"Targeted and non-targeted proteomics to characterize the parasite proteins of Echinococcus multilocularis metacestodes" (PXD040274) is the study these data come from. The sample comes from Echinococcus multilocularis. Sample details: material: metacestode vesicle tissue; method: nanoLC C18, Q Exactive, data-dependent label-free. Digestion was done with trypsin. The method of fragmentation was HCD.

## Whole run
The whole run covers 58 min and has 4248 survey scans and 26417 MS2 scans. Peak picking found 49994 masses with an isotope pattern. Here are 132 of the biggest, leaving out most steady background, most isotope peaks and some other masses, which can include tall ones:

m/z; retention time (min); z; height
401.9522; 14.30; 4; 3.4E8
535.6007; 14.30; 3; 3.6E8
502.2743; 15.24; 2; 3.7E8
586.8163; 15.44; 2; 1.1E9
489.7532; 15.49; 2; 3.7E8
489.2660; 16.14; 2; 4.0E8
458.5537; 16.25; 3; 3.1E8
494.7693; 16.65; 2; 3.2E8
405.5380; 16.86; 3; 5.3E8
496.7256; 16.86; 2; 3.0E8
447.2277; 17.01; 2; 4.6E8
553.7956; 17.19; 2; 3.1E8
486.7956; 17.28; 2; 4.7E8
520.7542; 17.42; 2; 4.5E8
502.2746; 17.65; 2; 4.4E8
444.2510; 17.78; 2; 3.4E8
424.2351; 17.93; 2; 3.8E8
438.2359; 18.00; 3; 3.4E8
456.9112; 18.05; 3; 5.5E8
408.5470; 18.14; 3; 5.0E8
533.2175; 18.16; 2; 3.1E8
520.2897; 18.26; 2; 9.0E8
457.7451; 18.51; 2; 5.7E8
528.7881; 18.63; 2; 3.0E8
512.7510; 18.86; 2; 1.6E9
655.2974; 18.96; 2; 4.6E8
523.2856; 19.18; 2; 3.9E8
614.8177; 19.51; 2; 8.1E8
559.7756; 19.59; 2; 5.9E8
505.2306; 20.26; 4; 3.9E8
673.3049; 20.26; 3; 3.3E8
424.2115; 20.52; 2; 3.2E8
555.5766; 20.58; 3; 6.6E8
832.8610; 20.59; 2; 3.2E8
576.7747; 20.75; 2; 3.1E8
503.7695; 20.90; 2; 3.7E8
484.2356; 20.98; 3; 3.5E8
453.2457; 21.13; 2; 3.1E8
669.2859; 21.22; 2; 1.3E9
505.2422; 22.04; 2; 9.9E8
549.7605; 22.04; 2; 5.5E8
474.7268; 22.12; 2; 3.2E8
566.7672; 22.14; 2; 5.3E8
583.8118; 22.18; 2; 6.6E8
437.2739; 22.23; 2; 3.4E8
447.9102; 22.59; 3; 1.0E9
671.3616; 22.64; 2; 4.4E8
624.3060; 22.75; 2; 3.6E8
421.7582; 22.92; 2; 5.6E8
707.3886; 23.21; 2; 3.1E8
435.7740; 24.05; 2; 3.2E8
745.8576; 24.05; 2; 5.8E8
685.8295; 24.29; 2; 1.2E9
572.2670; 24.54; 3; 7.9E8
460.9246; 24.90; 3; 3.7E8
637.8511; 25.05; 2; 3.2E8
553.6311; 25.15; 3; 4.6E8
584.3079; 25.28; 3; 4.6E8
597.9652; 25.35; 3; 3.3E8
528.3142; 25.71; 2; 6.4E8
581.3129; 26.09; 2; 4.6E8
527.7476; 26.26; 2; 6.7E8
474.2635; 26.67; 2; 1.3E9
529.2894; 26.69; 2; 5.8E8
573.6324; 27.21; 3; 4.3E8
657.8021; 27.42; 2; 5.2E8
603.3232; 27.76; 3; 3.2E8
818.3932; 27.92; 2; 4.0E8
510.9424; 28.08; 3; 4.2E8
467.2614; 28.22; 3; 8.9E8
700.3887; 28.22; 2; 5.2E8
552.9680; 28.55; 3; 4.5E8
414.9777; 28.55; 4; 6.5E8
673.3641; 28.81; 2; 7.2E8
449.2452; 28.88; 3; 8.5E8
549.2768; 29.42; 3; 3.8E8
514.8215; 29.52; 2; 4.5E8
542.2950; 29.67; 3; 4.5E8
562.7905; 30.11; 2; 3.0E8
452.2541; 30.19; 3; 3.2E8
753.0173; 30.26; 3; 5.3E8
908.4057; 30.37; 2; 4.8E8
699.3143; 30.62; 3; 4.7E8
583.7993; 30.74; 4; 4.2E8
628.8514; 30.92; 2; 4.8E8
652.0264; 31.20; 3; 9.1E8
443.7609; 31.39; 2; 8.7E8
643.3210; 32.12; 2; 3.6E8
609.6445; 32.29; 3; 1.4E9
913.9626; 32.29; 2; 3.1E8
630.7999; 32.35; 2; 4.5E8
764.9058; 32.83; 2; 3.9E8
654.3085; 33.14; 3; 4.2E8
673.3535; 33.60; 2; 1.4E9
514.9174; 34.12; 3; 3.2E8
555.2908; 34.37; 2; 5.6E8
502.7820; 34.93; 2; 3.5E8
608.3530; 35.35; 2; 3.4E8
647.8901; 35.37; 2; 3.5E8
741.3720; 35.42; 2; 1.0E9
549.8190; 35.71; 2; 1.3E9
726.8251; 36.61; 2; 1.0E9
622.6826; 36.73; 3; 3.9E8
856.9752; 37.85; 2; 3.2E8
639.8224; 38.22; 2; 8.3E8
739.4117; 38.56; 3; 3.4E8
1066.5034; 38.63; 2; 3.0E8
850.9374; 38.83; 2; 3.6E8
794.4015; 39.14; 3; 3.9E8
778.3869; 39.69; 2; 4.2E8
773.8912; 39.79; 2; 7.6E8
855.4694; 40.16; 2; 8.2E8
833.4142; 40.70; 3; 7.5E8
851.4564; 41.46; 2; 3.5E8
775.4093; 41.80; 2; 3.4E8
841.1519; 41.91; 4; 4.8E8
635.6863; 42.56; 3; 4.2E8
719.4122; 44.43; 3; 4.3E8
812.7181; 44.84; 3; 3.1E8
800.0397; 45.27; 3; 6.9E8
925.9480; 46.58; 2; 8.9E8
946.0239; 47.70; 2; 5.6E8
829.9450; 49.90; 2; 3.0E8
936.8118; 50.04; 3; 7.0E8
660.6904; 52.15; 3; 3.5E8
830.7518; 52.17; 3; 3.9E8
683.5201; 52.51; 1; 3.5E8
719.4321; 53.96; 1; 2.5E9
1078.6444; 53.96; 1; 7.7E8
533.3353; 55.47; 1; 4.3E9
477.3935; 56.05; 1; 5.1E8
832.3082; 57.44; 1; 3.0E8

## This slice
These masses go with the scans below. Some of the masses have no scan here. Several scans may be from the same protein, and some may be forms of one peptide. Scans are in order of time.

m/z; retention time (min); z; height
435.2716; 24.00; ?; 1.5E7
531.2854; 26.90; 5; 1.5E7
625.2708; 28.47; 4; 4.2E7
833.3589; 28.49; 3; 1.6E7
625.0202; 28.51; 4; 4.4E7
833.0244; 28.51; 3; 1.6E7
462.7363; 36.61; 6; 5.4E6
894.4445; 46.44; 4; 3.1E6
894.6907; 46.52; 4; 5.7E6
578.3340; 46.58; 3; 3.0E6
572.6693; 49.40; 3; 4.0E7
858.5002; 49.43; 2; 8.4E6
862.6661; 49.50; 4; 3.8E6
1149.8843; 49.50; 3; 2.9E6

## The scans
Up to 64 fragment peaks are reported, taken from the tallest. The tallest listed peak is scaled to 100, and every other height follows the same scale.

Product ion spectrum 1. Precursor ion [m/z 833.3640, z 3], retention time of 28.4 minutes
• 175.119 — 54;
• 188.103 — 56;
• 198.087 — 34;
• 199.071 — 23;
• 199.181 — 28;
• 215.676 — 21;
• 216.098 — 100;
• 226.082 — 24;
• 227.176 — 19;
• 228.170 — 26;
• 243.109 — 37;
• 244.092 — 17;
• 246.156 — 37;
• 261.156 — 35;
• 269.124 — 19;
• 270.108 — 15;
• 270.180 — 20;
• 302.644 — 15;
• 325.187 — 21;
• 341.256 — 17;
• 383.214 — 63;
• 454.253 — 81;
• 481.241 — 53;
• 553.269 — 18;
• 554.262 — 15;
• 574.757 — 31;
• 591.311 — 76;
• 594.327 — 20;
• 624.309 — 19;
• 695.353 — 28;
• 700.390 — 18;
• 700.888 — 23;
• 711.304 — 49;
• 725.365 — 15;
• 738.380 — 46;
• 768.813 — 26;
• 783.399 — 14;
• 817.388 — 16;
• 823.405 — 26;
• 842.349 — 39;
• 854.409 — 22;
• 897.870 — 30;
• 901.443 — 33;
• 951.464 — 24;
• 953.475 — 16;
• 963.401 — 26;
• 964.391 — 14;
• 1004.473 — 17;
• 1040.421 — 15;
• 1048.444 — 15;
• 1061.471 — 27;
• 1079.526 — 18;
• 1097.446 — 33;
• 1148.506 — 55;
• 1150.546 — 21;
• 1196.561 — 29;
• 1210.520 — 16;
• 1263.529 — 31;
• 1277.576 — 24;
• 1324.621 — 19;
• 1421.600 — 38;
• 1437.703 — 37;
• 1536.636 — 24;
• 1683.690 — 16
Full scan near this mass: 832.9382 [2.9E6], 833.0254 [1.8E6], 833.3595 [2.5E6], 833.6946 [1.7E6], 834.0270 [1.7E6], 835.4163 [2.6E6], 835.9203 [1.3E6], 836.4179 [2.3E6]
Proposed peptides:
1. NTADGLNQFDGTDSC(+57.02)YFHAHAR selected as M+1 (0.90)
Protein: 1,4-alpha-glucan branching enzyme (EmuJ_000239850, A0A087W1Q2)
Peak assignments: 175.119 (y1), 246.156 (y2), 383.214 (y3), 454.253 (y4), 591.311 (y5), 738.380 (y6), 901.443 (y7), 1061.471 (y8), 1148.506 (y9), 574.757 (y9++), 1263.529 (y10), 1421.600 (y12), 711.304 (y12++), 1536.636 (y13), 768.813 (y13++), 1683.690 (y14), 842.349 (y14++), 963.401 (y16++), 216.098 (b2), 897.870 (y15-NH3++), 1097.446 (y19-NH3++), 198.087 (b2-H2O), 199.071 (b2-NH3), 269.124 (b3-H2O), 270.108 (b3-NH3), 554.262 (b6-H2O), 188.103 (a2), 243.109 (internal NQ), 244.092 (internal ADG)

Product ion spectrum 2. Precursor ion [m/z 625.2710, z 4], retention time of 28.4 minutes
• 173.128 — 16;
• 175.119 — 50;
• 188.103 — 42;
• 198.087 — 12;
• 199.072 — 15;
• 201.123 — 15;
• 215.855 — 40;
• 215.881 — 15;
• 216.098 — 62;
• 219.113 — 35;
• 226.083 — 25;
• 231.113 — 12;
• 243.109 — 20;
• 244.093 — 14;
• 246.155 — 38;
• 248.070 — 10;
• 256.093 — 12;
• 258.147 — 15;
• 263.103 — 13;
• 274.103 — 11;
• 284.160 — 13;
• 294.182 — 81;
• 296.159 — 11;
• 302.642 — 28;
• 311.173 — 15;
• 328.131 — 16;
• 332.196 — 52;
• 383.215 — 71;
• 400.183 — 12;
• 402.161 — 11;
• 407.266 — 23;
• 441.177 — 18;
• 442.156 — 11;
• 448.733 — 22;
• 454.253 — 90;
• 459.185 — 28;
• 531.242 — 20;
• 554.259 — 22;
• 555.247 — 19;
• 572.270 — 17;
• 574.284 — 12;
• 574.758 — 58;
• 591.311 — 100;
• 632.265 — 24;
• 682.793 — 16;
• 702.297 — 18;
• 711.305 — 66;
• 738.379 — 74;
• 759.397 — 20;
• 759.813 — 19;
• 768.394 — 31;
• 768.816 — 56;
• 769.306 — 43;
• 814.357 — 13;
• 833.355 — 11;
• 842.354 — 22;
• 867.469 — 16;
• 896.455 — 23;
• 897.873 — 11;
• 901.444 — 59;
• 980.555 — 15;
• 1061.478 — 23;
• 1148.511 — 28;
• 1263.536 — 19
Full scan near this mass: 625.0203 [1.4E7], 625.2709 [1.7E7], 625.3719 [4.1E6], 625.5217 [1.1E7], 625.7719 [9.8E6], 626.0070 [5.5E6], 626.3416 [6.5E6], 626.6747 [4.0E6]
Proposed peptides:
1. NTADGLNQFDGTDSC(+57.02)YFHAHAR selected as M+1 (0.99)
Protein: 1,4-alpha-glucan branching enzyme (EmuJ_000239850, A0A087W1Q2)
Peak assignments: 175.119 (y1), 246.155 (y2), 383.215 (y3), 454.253 (y4), 591.311 (y5), 296.159 (y5++), 738.379 (y6), 901.444 (y7), 1061.478 (y8), 531.242 (y8++), 1148.511 (y9), 574.758 (y9++), 1263.536 (y10), 632.265 (y10++), 682.793 (y11++), 711.305 (y12++), 768.816 (y13++), 842.354 (y14++), 216.098 (b2), 402.161 (b4), 459.185 (b5), 572.270 (b6), 219.113 (y4-NH3++), 574.284 (y5-NH3), 702.297 (y12-H2O++), 759.813 (y13-H2O++), 833.355 (y14-H2O++), 897.873 (y15-NH3++), 198.087 (b2-H2O), 199.072 (b2-NH3), 441.177 (b5-H2O), 442.156 (b5-NH3), 554.259 (b6-H2O), 555.247 (b6-NH3), 188.103 (a2), 243.109 (internal NQ), 244.093 (internal ADG), 248.070 (internal SC(+57.02)), 256.093 (internal DGT-H2O), 263.103 (internal FD), 274.103 (internal DGT), 400.183 (internal DGLN)

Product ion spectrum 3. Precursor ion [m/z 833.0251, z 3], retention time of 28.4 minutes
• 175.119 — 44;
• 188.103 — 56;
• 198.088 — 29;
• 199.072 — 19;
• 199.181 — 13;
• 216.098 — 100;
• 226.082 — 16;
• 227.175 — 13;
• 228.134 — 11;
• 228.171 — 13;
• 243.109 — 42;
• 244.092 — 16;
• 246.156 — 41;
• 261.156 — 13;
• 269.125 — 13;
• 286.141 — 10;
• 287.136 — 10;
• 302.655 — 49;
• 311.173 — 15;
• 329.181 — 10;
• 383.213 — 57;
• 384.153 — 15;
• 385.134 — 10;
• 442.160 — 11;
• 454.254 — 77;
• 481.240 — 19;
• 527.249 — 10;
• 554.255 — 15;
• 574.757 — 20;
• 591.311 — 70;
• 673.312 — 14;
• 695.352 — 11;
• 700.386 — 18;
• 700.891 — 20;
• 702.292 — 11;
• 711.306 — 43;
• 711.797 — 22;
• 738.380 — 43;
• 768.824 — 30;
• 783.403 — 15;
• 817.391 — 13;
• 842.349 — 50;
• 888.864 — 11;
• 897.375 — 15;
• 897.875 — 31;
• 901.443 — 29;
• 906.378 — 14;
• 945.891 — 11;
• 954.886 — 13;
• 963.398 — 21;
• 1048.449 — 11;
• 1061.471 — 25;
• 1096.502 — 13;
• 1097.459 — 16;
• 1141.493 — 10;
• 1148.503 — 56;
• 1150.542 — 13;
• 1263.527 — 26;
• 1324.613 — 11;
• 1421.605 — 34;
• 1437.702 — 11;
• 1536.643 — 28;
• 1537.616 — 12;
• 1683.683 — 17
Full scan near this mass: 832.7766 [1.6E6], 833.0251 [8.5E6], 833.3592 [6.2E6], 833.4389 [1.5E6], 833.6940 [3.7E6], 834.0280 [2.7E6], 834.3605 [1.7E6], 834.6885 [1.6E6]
Proposed peptides:
1. NTADGLNQFDGTDSC(+57.02)YFHAHAR (0.99)
Protein: 1,4-alpha-glucan branching enzyme (EmuJ_000239850, A0A087W1Q2)
Peak assignments: 175.119 (y1), 246.156 (y2), 383.213 (y3), 454.254 (y4), 591.311 (y5), 738.380 (y6), 901.443 (y7), 1061.471 (y8), 1148.503 (y9), 574.757 (y9++), 1263.527 (y10), 1421.605 (y12), 711.306 (y12++), 1536.643 (y13), 768.824 (y13++), 1683.683 (y14), 842.349 (y14++), 906.378 (y15++), 963.398 (y16++), 1048.449 (y18++), 1141.493 (y20++), 216.098 (b2), 287.136 (b3), 702.292 (y12-H2O++), 897.375 (y15-H2O++), 897.875 (y15-NH3++), 954.886 (y16-NH3++), 1097.459 (y19-NH3++), 198.088 (b2-H2O), 199.072 (b2-NH3), 269.125 (b3-H2O), 384.153 (b4-H2O), 385.134 (b4-NH3), 442.160 (b5-NH3), 554.255 (b6-H2O), 188.103 (a2), 228.134 (internal LN), 243.109 (internal NQ), 244.092 (internal ADG), 286.141 (internal DGL)

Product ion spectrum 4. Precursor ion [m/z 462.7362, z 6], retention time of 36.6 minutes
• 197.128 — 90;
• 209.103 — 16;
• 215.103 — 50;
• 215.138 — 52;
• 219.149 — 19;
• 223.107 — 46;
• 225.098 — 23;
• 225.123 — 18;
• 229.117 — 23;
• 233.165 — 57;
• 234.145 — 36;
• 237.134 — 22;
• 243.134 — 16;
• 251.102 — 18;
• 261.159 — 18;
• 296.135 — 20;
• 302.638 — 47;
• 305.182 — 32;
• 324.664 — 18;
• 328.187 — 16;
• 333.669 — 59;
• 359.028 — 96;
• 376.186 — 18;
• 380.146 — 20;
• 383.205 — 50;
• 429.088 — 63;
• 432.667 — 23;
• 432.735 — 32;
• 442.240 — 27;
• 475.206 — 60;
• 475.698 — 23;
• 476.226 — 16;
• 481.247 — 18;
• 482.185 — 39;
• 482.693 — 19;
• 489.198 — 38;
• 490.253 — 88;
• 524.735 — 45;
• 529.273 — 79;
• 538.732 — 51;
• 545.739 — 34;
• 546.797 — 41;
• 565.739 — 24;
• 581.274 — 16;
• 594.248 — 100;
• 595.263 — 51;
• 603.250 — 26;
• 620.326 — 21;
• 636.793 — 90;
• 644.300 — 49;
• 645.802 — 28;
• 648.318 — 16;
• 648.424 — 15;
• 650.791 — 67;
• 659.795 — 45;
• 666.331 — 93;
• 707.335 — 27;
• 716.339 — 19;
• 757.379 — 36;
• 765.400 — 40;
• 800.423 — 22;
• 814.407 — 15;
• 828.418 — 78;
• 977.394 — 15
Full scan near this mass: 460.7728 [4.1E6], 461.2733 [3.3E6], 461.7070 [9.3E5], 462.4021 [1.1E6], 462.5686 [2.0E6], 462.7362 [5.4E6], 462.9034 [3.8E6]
Proposed peptides:
1. ELVDEC(+57.02)HHQGIIVFLDVVHSHASK selected as M+2 (0.99)
Protein: 1,4-alpha-glucan branching enzyme (EmuJ_000239850, A0A087W1Q2)
Peak assignments: 234.145 (y2), 305.182 (y3), 442.240 (y4), 529.273 (y5), 666.331 (y6), 333.669 (y6++), 765.400 (y7), 383.205 (y7++), 432.735 (y8++), 490.253 (y9++), 546.797 (y10++), 620.326 (y11++), 243.134 (b2), 603.250 (b10++), 659.795 (b11++), 716.339 (b12++), 648.318 (y6-H2O), 324.664 (y6-H2O++), 481.247 (y9-H2O++), 225.123 (b2-H2O), 565.739 (b9-H2O++), 594.248 (b10-H2O++), 650.791 (b11-H2O++), 707.335 (b12-H2O++), 215.138 (a2), 209.103 (internal HA), 215.103 (internal VD), 225.098 (internal HS), 229.117 (internal LD), 233.165 (internal FL-CO), 237.134 (internal VH), 261.159 (internal FL), 296.135 (internal SHA), 328.187 (internal LVD), 376.186 (internal FLD)

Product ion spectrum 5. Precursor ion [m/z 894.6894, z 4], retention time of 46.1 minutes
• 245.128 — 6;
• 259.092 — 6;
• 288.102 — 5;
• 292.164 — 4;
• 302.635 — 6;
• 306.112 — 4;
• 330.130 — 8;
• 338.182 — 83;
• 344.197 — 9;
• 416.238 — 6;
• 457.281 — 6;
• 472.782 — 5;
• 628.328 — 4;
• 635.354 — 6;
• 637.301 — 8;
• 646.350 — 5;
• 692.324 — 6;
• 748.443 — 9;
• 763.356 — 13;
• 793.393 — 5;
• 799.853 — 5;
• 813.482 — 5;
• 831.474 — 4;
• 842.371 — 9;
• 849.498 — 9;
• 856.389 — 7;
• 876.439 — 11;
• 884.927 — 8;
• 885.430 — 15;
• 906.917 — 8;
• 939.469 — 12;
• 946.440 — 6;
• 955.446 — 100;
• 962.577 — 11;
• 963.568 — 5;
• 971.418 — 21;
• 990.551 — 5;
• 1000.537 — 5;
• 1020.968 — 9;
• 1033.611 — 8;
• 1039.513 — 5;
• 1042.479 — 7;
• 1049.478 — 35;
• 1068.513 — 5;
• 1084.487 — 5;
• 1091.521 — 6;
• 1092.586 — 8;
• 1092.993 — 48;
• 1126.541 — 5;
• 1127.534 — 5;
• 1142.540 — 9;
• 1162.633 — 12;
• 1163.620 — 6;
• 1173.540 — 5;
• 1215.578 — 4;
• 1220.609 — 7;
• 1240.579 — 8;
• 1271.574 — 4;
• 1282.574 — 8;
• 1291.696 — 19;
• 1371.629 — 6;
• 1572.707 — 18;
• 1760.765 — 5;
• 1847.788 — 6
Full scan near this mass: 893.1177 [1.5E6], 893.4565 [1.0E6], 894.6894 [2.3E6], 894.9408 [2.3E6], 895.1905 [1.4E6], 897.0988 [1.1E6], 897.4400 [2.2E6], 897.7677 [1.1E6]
Proposed peptides:
1. KYPFVITIAEEVSGMPTLC(+57.02)RPVDEGGAGFDYR selected as M+1 (0.99)
Protein: 1,4-alpha-glucan branching enzyme (EmuJ_000239850, A0A087W1Q2)
Peak assignments: 338.182 (y2), 842.371 (y8), 971.418 (y9), 1282.574 (y12), 799.853 (y14++), 856.389 (y15++), 906.917 (y16++), 955.446 (y17++), 637.301 (y17+++), 1020.968 (y18++), 1049.478 (y19++), 1092.993 (y20++), 1142.540 (y21++), 1271.574 (y23++), 292.164 (b2), 635.354 (b5), 748.443 (b6), 849.498 (b7), 962.577 (b8), 1033.611 (b9), 1162.633 (b10), 1291.696 (b11), 646.350 (b11++), 946.440 (y17-H2O++), 1084.487 (y20-NH3++), 831.474 (b7-H2O), 416.238 (b7-H2O++), 472.782 (b8-H2O++), 245.128 (internal PF), 259.092 (internal EE), 330.130 (internal AEE), 344.197 (internal PFV), 457.281 (internal PFVI), 628.328 (internal PTLC(+57.02)R)

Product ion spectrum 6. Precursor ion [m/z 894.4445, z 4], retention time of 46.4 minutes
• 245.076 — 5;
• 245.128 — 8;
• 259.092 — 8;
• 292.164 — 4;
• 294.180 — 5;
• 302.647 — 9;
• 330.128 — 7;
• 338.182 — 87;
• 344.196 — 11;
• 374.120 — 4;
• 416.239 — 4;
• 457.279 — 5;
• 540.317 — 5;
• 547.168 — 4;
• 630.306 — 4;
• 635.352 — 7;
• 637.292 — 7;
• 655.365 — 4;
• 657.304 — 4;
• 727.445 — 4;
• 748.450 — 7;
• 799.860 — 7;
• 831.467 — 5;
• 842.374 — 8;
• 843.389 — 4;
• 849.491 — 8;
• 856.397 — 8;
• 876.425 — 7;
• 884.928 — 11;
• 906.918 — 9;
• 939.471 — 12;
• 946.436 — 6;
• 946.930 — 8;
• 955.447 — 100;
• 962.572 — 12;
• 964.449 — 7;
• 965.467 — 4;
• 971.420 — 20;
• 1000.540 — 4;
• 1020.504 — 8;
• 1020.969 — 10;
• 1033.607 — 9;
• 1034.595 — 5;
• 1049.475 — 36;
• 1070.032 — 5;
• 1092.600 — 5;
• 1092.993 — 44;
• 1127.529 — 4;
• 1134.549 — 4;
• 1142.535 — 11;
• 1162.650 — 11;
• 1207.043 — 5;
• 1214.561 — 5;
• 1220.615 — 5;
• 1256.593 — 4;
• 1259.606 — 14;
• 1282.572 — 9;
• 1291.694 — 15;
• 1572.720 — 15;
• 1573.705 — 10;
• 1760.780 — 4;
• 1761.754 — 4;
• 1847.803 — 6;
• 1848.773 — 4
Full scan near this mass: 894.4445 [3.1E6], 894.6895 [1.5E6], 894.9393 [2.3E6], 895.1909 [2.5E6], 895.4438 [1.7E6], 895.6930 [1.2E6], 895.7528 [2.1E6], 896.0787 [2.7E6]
Proposed peptides:
1. KYPFVITIAEEVSGMPTLC(+57.02)RPVDEGGAGFDYR (0.90)
Protein: 1,4-alpha-glucan branching enzyme (EmuJ_000239850, A0A087W1Q2)
Peak assignments: 338.182 (y2), 657.304 (y5), 842.374 (y8), 971.420 (y9), 1282.572 (y12), 799.860 (y14++), 856.397 (y15++), 906.918 (y16++), 955.447 (y17++), 637.292 (y17+++), 1020.969 (y18++), 1049.475 (y19++), 1092.993 (y20++), 1142.535 (y21++), 1207.043 (y22++), 292.164 (b2), 635.352 (b5), 748.450 (b6), 849.491 (b7), 962.572 (b8), 1033.607 (b9), 1162.650 (b10), 1291.694 (b11), 946.436 (y17-H2O++), 946.930 (y17-NH3++), 831.467 (b7-H2O), 416.239 (b7-H2O++), 245.076 (internal DE), 245.128 (internal PF), 259.092 (internal EE), 330.128 (internal AEE), 344.196 (internal PFV), 457.279 (internal PFVI)

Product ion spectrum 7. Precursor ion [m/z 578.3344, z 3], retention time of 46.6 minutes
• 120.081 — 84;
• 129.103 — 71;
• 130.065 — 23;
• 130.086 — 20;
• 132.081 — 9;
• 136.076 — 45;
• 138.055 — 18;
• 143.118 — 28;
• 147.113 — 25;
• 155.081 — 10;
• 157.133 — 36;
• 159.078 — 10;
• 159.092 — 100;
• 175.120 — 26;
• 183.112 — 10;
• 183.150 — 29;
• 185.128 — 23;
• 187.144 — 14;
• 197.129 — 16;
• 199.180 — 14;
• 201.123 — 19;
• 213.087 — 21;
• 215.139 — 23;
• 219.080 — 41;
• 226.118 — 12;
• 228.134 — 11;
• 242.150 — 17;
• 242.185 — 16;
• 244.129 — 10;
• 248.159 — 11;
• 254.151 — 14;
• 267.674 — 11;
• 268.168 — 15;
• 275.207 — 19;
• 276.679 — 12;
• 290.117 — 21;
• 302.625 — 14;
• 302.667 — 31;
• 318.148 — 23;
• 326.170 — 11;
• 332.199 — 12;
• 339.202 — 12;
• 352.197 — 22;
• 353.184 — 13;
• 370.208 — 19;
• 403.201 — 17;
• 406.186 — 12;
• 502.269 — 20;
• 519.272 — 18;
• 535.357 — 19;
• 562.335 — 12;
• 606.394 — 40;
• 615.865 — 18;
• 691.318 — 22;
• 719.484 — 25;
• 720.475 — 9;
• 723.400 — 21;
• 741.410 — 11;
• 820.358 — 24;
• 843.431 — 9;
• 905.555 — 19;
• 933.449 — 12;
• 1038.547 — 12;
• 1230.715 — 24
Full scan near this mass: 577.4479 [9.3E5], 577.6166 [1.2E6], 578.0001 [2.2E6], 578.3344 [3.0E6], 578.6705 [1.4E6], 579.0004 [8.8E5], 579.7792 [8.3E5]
Proposed peptides:
1. LAM(+15.99)AVPDLWIAFLKK selected as M+1 (0.99)
Protein: 1,4-alpha-glucan branching enzyme (EmuJ_000239850, A0A087W1Q2)
Peak assignments: 147.113 (y1), 275.207 (y2), 535.357 (y4), 606.394 (y5), 719.484 (y6), 905.555 (y7), 1230.715 (y10), 615.865 (y10++), 185.128 (b2), 403.201 (b4), 502.269 (b5), 129.103 (y1-H2O), 130.086 (y1-NH3), 268.168 (b3-CH4SO), 339.202 (b4-CH4SO), 157.133 (a2), 290.117 (internal AM(+15.99)A), 318.148 (internal M(+15.99)AV), 326.170 (internal PDL), 332.199 (internal IAF), 120.081 (immonium F), 159.092 (immonium W)

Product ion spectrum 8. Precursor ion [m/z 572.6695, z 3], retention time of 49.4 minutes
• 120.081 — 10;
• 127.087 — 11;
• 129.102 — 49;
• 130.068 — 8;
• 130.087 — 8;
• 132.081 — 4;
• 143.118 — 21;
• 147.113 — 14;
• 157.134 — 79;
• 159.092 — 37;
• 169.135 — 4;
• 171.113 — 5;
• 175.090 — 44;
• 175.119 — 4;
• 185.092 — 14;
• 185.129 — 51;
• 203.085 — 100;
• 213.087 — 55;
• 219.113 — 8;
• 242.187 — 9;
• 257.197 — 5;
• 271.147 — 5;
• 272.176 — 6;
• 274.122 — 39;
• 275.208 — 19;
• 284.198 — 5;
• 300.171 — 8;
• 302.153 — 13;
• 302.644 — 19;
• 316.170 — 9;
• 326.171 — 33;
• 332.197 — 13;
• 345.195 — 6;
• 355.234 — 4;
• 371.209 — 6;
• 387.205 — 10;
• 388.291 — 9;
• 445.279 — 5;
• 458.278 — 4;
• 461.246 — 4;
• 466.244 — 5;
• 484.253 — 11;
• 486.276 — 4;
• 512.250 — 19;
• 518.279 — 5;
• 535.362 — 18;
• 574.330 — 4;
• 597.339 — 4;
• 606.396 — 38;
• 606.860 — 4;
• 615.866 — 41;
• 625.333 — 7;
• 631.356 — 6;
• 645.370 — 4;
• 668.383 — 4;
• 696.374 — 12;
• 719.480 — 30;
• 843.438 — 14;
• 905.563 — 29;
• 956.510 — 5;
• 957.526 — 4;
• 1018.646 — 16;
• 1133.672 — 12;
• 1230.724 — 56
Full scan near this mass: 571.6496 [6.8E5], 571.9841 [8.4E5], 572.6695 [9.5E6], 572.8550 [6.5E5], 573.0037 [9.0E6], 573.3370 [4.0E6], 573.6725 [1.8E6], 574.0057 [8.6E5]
Proposed peptides:
1. LAMAVPDLWIAFLKK (0.99)
Protein: 1,4-alpha-glucan branching enzyme (EmuJ_000239850, A0A087W1Q2)
Peak assignments: 147.113 (y1), 275.208 (y2), 388.291 (y3), 535.362 (y4), 606.396 (y5), 719.480 (y6), 905.563 (y7), 1018.646 (y8), 1133.672 (y9), 1230.724 (y10), 615.866 (y10++), 185.129 (b2), 316.170 (b3), 387.205 (b4), 486.276 (b5), 129.102 (y1-H2O), 130.087 (y1-NH3), 257.197 (y2-H2O), 606.860 (y10-H2O++), 157.134 (a2), 458.278 (a5), 143.118 (internal AV-CO), 171.113 (internal AV), 175.090 (internal AM-CO), 185.092 (internal PD-CO), 203.085 (internal AM), 213.087 (internal PD), 219.113 (internal AF), 242.187 (internal LK), 272.176 (internal LW-CO), 274.122 (internal AMA), 300.171 (internal LW), 302.153 (internal MAV), 326.171 (internal PDL), 332.197 (internal IAF), 371.209 (internal WIA), 445.279 (internal IAFL), 512.250 (internal PDLW), 518.279 (internal WIAF), 625.333 (internal PDLWI), 696.374 (internal PDLWIA), 120.081 (immonium F), 159.092 (immonium W)

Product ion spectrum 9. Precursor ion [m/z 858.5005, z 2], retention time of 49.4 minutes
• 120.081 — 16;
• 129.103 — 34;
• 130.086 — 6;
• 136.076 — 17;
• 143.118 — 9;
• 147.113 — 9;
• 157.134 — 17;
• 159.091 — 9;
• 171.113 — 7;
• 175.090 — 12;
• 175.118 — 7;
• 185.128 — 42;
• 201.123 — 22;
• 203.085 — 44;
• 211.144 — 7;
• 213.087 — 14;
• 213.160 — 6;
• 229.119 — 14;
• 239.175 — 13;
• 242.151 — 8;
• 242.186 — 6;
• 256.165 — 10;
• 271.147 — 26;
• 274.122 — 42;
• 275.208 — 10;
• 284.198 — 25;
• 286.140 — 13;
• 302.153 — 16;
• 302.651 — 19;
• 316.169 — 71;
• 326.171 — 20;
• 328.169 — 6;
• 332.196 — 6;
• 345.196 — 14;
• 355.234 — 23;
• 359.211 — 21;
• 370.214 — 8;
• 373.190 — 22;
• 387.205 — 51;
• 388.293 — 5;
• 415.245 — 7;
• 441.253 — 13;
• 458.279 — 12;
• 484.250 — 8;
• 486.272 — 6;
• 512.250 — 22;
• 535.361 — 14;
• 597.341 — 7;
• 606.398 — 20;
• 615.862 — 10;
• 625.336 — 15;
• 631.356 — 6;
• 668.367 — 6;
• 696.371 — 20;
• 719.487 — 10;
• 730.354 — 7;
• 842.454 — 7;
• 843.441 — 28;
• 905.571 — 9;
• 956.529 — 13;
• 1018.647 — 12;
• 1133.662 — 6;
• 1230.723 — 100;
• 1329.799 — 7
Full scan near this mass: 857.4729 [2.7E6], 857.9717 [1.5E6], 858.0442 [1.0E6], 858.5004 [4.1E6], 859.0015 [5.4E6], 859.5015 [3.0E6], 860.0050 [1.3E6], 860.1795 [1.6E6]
The same neutral mass as scan 8, at another charge and at about the same time. Shared peaks include scan 8's y4, y5, y6, y7, y8, y9, y10 and y10++.
Proposed peptides:
1. LAMAVPDLWIAFLKK (0.99)
Protein: 1,4-alpha-glucan branching enzyme (EmuJ_000239850, A0A087W1Q2)
Peak assignments: 147.113 (y1), 275.208 (y2), 388.293 (y3), 535.361 (y4), 606.398 (y5), 719.487 (y6), 905.571 (y7), 1018.647 (y8), 1133.662 (y9), 1230.723 (y10), 615.862 (y10++), 1329.799 (y11), 185.128 (b2), 316.169 (b3), 387.205 (b4), 486.272 (b5), 129.103 (y1-H2O), 130.086 (y1-NH3), 157.134 (a2), 359.211 (a4), 458.279 (a5), 274.122 (internal AMA), 302.153 (internal MAV), 326.171 (internal PDL), 332.196 (internal IAF), 373.190 (internal AMAV), 512.250 (internal PDLW), 625.336 (internal PDLWI), 696.371 (internal PDLWIA), 120.081 (immonium F), 159.091 (immonium W)

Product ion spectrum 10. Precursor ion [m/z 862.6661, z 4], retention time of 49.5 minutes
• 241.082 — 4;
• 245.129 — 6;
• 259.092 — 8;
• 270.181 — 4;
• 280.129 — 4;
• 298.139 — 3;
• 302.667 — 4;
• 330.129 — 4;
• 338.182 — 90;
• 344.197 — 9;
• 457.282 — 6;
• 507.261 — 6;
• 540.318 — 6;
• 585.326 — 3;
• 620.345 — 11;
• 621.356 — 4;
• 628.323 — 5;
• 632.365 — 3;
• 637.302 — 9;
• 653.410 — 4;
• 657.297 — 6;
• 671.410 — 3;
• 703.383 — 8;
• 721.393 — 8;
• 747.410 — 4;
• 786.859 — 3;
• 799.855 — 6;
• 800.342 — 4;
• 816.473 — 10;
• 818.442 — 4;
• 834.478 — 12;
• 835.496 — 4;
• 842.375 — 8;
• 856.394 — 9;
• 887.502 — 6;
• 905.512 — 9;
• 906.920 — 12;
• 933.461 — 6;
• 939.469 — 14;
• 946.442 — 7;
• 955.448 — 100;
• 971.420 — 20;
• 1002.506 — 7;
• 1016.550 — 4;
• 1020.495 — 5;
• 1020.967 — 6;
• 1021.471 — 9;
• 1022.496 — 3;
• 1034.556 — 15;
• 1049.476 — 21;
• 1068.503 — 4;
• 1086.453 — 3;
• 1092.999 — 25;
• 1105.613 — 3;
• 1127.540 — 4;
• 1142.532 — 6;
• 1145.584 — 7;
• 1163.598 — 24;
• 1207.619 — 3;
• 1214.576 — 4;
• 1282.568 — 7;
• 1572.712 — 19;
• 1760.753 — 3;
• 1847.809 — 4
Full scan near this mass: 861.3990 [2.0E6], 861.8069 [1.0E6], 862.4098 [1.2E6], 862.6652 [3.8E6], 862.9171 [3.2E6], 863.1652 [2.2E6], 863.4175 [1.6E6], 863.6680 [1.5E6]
Proposed peptides:
1. YPFVITIAEEVSGMPTLC(+57.02)RPVDEGGAGFDYR selected as M+1 (0.95)
Protein: 1,4-alpha-glucan branching enzyme (EmuJ_000239850, A0A087W1Q2)
Peak assignments: 338.182 (y2), 657.297 (y5), 842.375 (y8), 971.420 (y9), 1086.453 (y10), 1282.568 (y12), 799.855 (y14++), 856.394 (y15++), 906.920 (y16++), 955.448 (y17++), 637.302 (y17+++), 1020.967 (y18++), 1049.476 (y19++), 1092.999 (y20++), 1142.532 (y21++), 507.261 (b4), 620.345 (b5), 721.393 (b6), 834.478 (b7), 905.512 (b8), 1034.556 (b9), 1163.598 (b10), 946.442 (y17-H2O++), 703.383 (b6-H2O), 816.473 (b7-H2O), 887.502 (b8-H2O), 1016.550 (b9-H2O), 1145.584 (b10-H2O), 241.082 (internal EE-H2O), 245.129 (internal PF), 259.092 (internal EE), 330.129 (internal AEE), 344.197 (internal PFV), 457.282 (internal PFVI), 628.323 (internal PTLC(+57.02)R), 671.410 (internal PFVITI), 1021.471 (y18++ isotope)

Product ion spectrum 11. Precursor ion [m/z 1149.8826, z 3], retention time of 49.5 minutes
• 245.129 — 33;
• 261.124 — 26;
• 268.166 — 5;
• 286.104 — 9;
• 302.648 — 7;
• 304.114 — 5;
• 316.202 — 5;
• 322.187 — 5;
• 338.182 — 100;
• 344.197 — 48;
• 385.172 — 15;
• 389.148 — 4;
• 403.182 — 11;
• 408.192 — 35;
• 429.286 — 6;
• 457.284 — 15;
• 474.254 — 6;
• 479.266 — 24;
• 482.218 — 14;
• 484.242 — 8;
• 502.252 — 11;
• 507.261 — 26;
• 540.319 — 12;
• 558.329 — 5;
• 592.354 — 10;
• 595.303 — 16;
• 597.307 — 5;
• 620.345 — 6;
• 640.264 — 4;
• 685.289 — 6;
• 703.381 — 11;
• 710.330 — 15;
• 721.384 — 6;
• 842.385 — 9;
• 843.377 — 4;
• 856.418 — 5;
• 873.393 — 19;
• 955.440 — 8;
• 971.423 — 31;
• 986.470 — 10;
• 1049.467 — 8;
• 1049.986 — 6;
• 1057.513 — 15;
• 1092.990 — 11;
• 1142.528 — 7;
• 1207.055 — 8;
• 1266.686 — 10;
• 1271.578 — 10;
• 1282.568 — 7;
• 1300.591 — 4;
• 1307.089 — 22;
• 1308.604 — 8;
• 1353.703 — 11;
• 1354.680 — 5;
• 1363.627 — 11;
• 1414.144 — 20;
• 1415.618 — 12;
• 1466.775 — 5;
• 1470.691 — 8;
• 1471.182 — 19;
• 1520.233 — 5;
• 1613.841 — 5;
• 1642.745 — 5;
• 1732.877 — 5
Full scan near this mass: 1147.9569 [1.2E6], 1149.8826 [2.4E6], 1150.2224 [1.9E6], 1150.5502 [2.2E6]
Proposed peptides:
1. YPFVITIAEEVSGMPTLC(+57.02)RPVDEGGAGFDYR selected as M+1 (0.99)
Protein: 1,4-alpha-glucan branching enzyme (EmuJ_000239850, A0A087W1Q2)
Peak assignments: 338.182 (y2), 842.385 (y8), 971.423 (y9), 1282.568 (y12), 955.440 (y17++), 1049.467 (y19++), 1092.990 (y20++), 1142.528 (y21++), 1207.055 (y22++), 1271.578 (y23++), 1307.089 (y24++), 1363.627 (y25++), 1414.144 (y26++), 1470.691 (y27++), 1520.233 (y28++), 261.124 (b2), 408.192 (b3), 507.261 (b4), 620.345 (b5), 721.384 (b6), 640.264 (y5-NH3), 710.330 (y6-H2O), 703.381 (b6-H2O), 479.266 (a4), 592.354 (a5), 245.129 (internal PF), 344.197 (internal PFV), 457.284 (internal PFVI), 558.329 (internal PFVIT), 1471.182 (y27++ isotope)

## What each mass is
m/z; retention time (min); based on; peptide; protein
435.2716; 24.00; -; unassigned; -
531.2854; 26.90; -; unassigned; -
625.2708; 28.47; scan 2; NTADGLNQFDGTDSC(+57.02)YFHAHAR selected as M+1; 1,4-alpha-glucan branching enzyme (A0A087W1Q2)
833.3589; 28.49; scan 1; NTADGLNQFDGTDSC(+57.02)YFHAHAR selected as M+1; 1,4-alpha-glucan branching enzyme (A0A087W1Q2)
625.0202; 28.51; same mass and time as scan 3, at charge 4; NTADGLNQFDGTDSC(+57.02)YFHAHAR; 1,4-alpha-glucan branching enzyme (A0A087W1Q2)
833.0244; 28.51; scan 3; NTADGLNQFDGTDSC(+57.02)YFHAHAR; 1,4-alpha-glucan branching enzyme (A0A087W1Q2)
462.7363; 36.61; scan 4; ELVDEC(+57.02)HHQGIIVFLDVVHSHASK selected as M+2; 1,4-alpha-glucan branching enzyme (A0A087W1Q2)
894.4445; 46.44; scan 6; KYPFVITIAEEVSGMPTLC(+57.02)RPVDEGGAGFDYR; 1,4-alpha-glucan branching enzyme (A0A087W1Q2)
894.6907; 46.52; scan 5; KYPFVITIAEEVSGMPTLC(+57.02)RPVDEGGAGFDYR selected as M+1; 1,4-alpha-glucan branching enzyme (A0A087W1Q2)
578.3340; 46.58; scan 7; LAM(+15.99)AVPDLWIAFLKK selected as M+1; 1,4-alpha-glucan branching enzyme (A0A087W1Q2)
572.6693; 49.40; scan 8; LAMAVPDLWIAFLKK; 1,4-alpha-glucan branching enzyme (A0A087W1Q2)
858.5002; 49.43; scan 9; LAMAVPDLWIAFLKK; 1,4-alpha-glucan branching enzyme (A0A087W1Q2)
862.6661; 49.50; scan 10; YPFVITIAEEVSGMPTLC(+57.02)RPVDEGGAGFDYR selected as M+1; 1,4-alpha-glucan branching enzyme (A0A087W1Q2)
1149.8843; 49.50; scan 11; YPFVITIAEEVSGMPTLC(+57.02)RPVDEGGAGFDYR selected as M+1; 1,4-alpha-glucan branching enzyme (A0A087W1Q2)

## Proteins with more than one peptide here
- Scans 1, 2, 3, 4, 5, 6, 7, 8, 9, 10 and 11: 5 peptides of 1,4-alpha-glucan branching enzyme (EmuJ_000239850, A0A087W1Q2). These scans cover residues 259-304 and 391-437 of its 686 residues.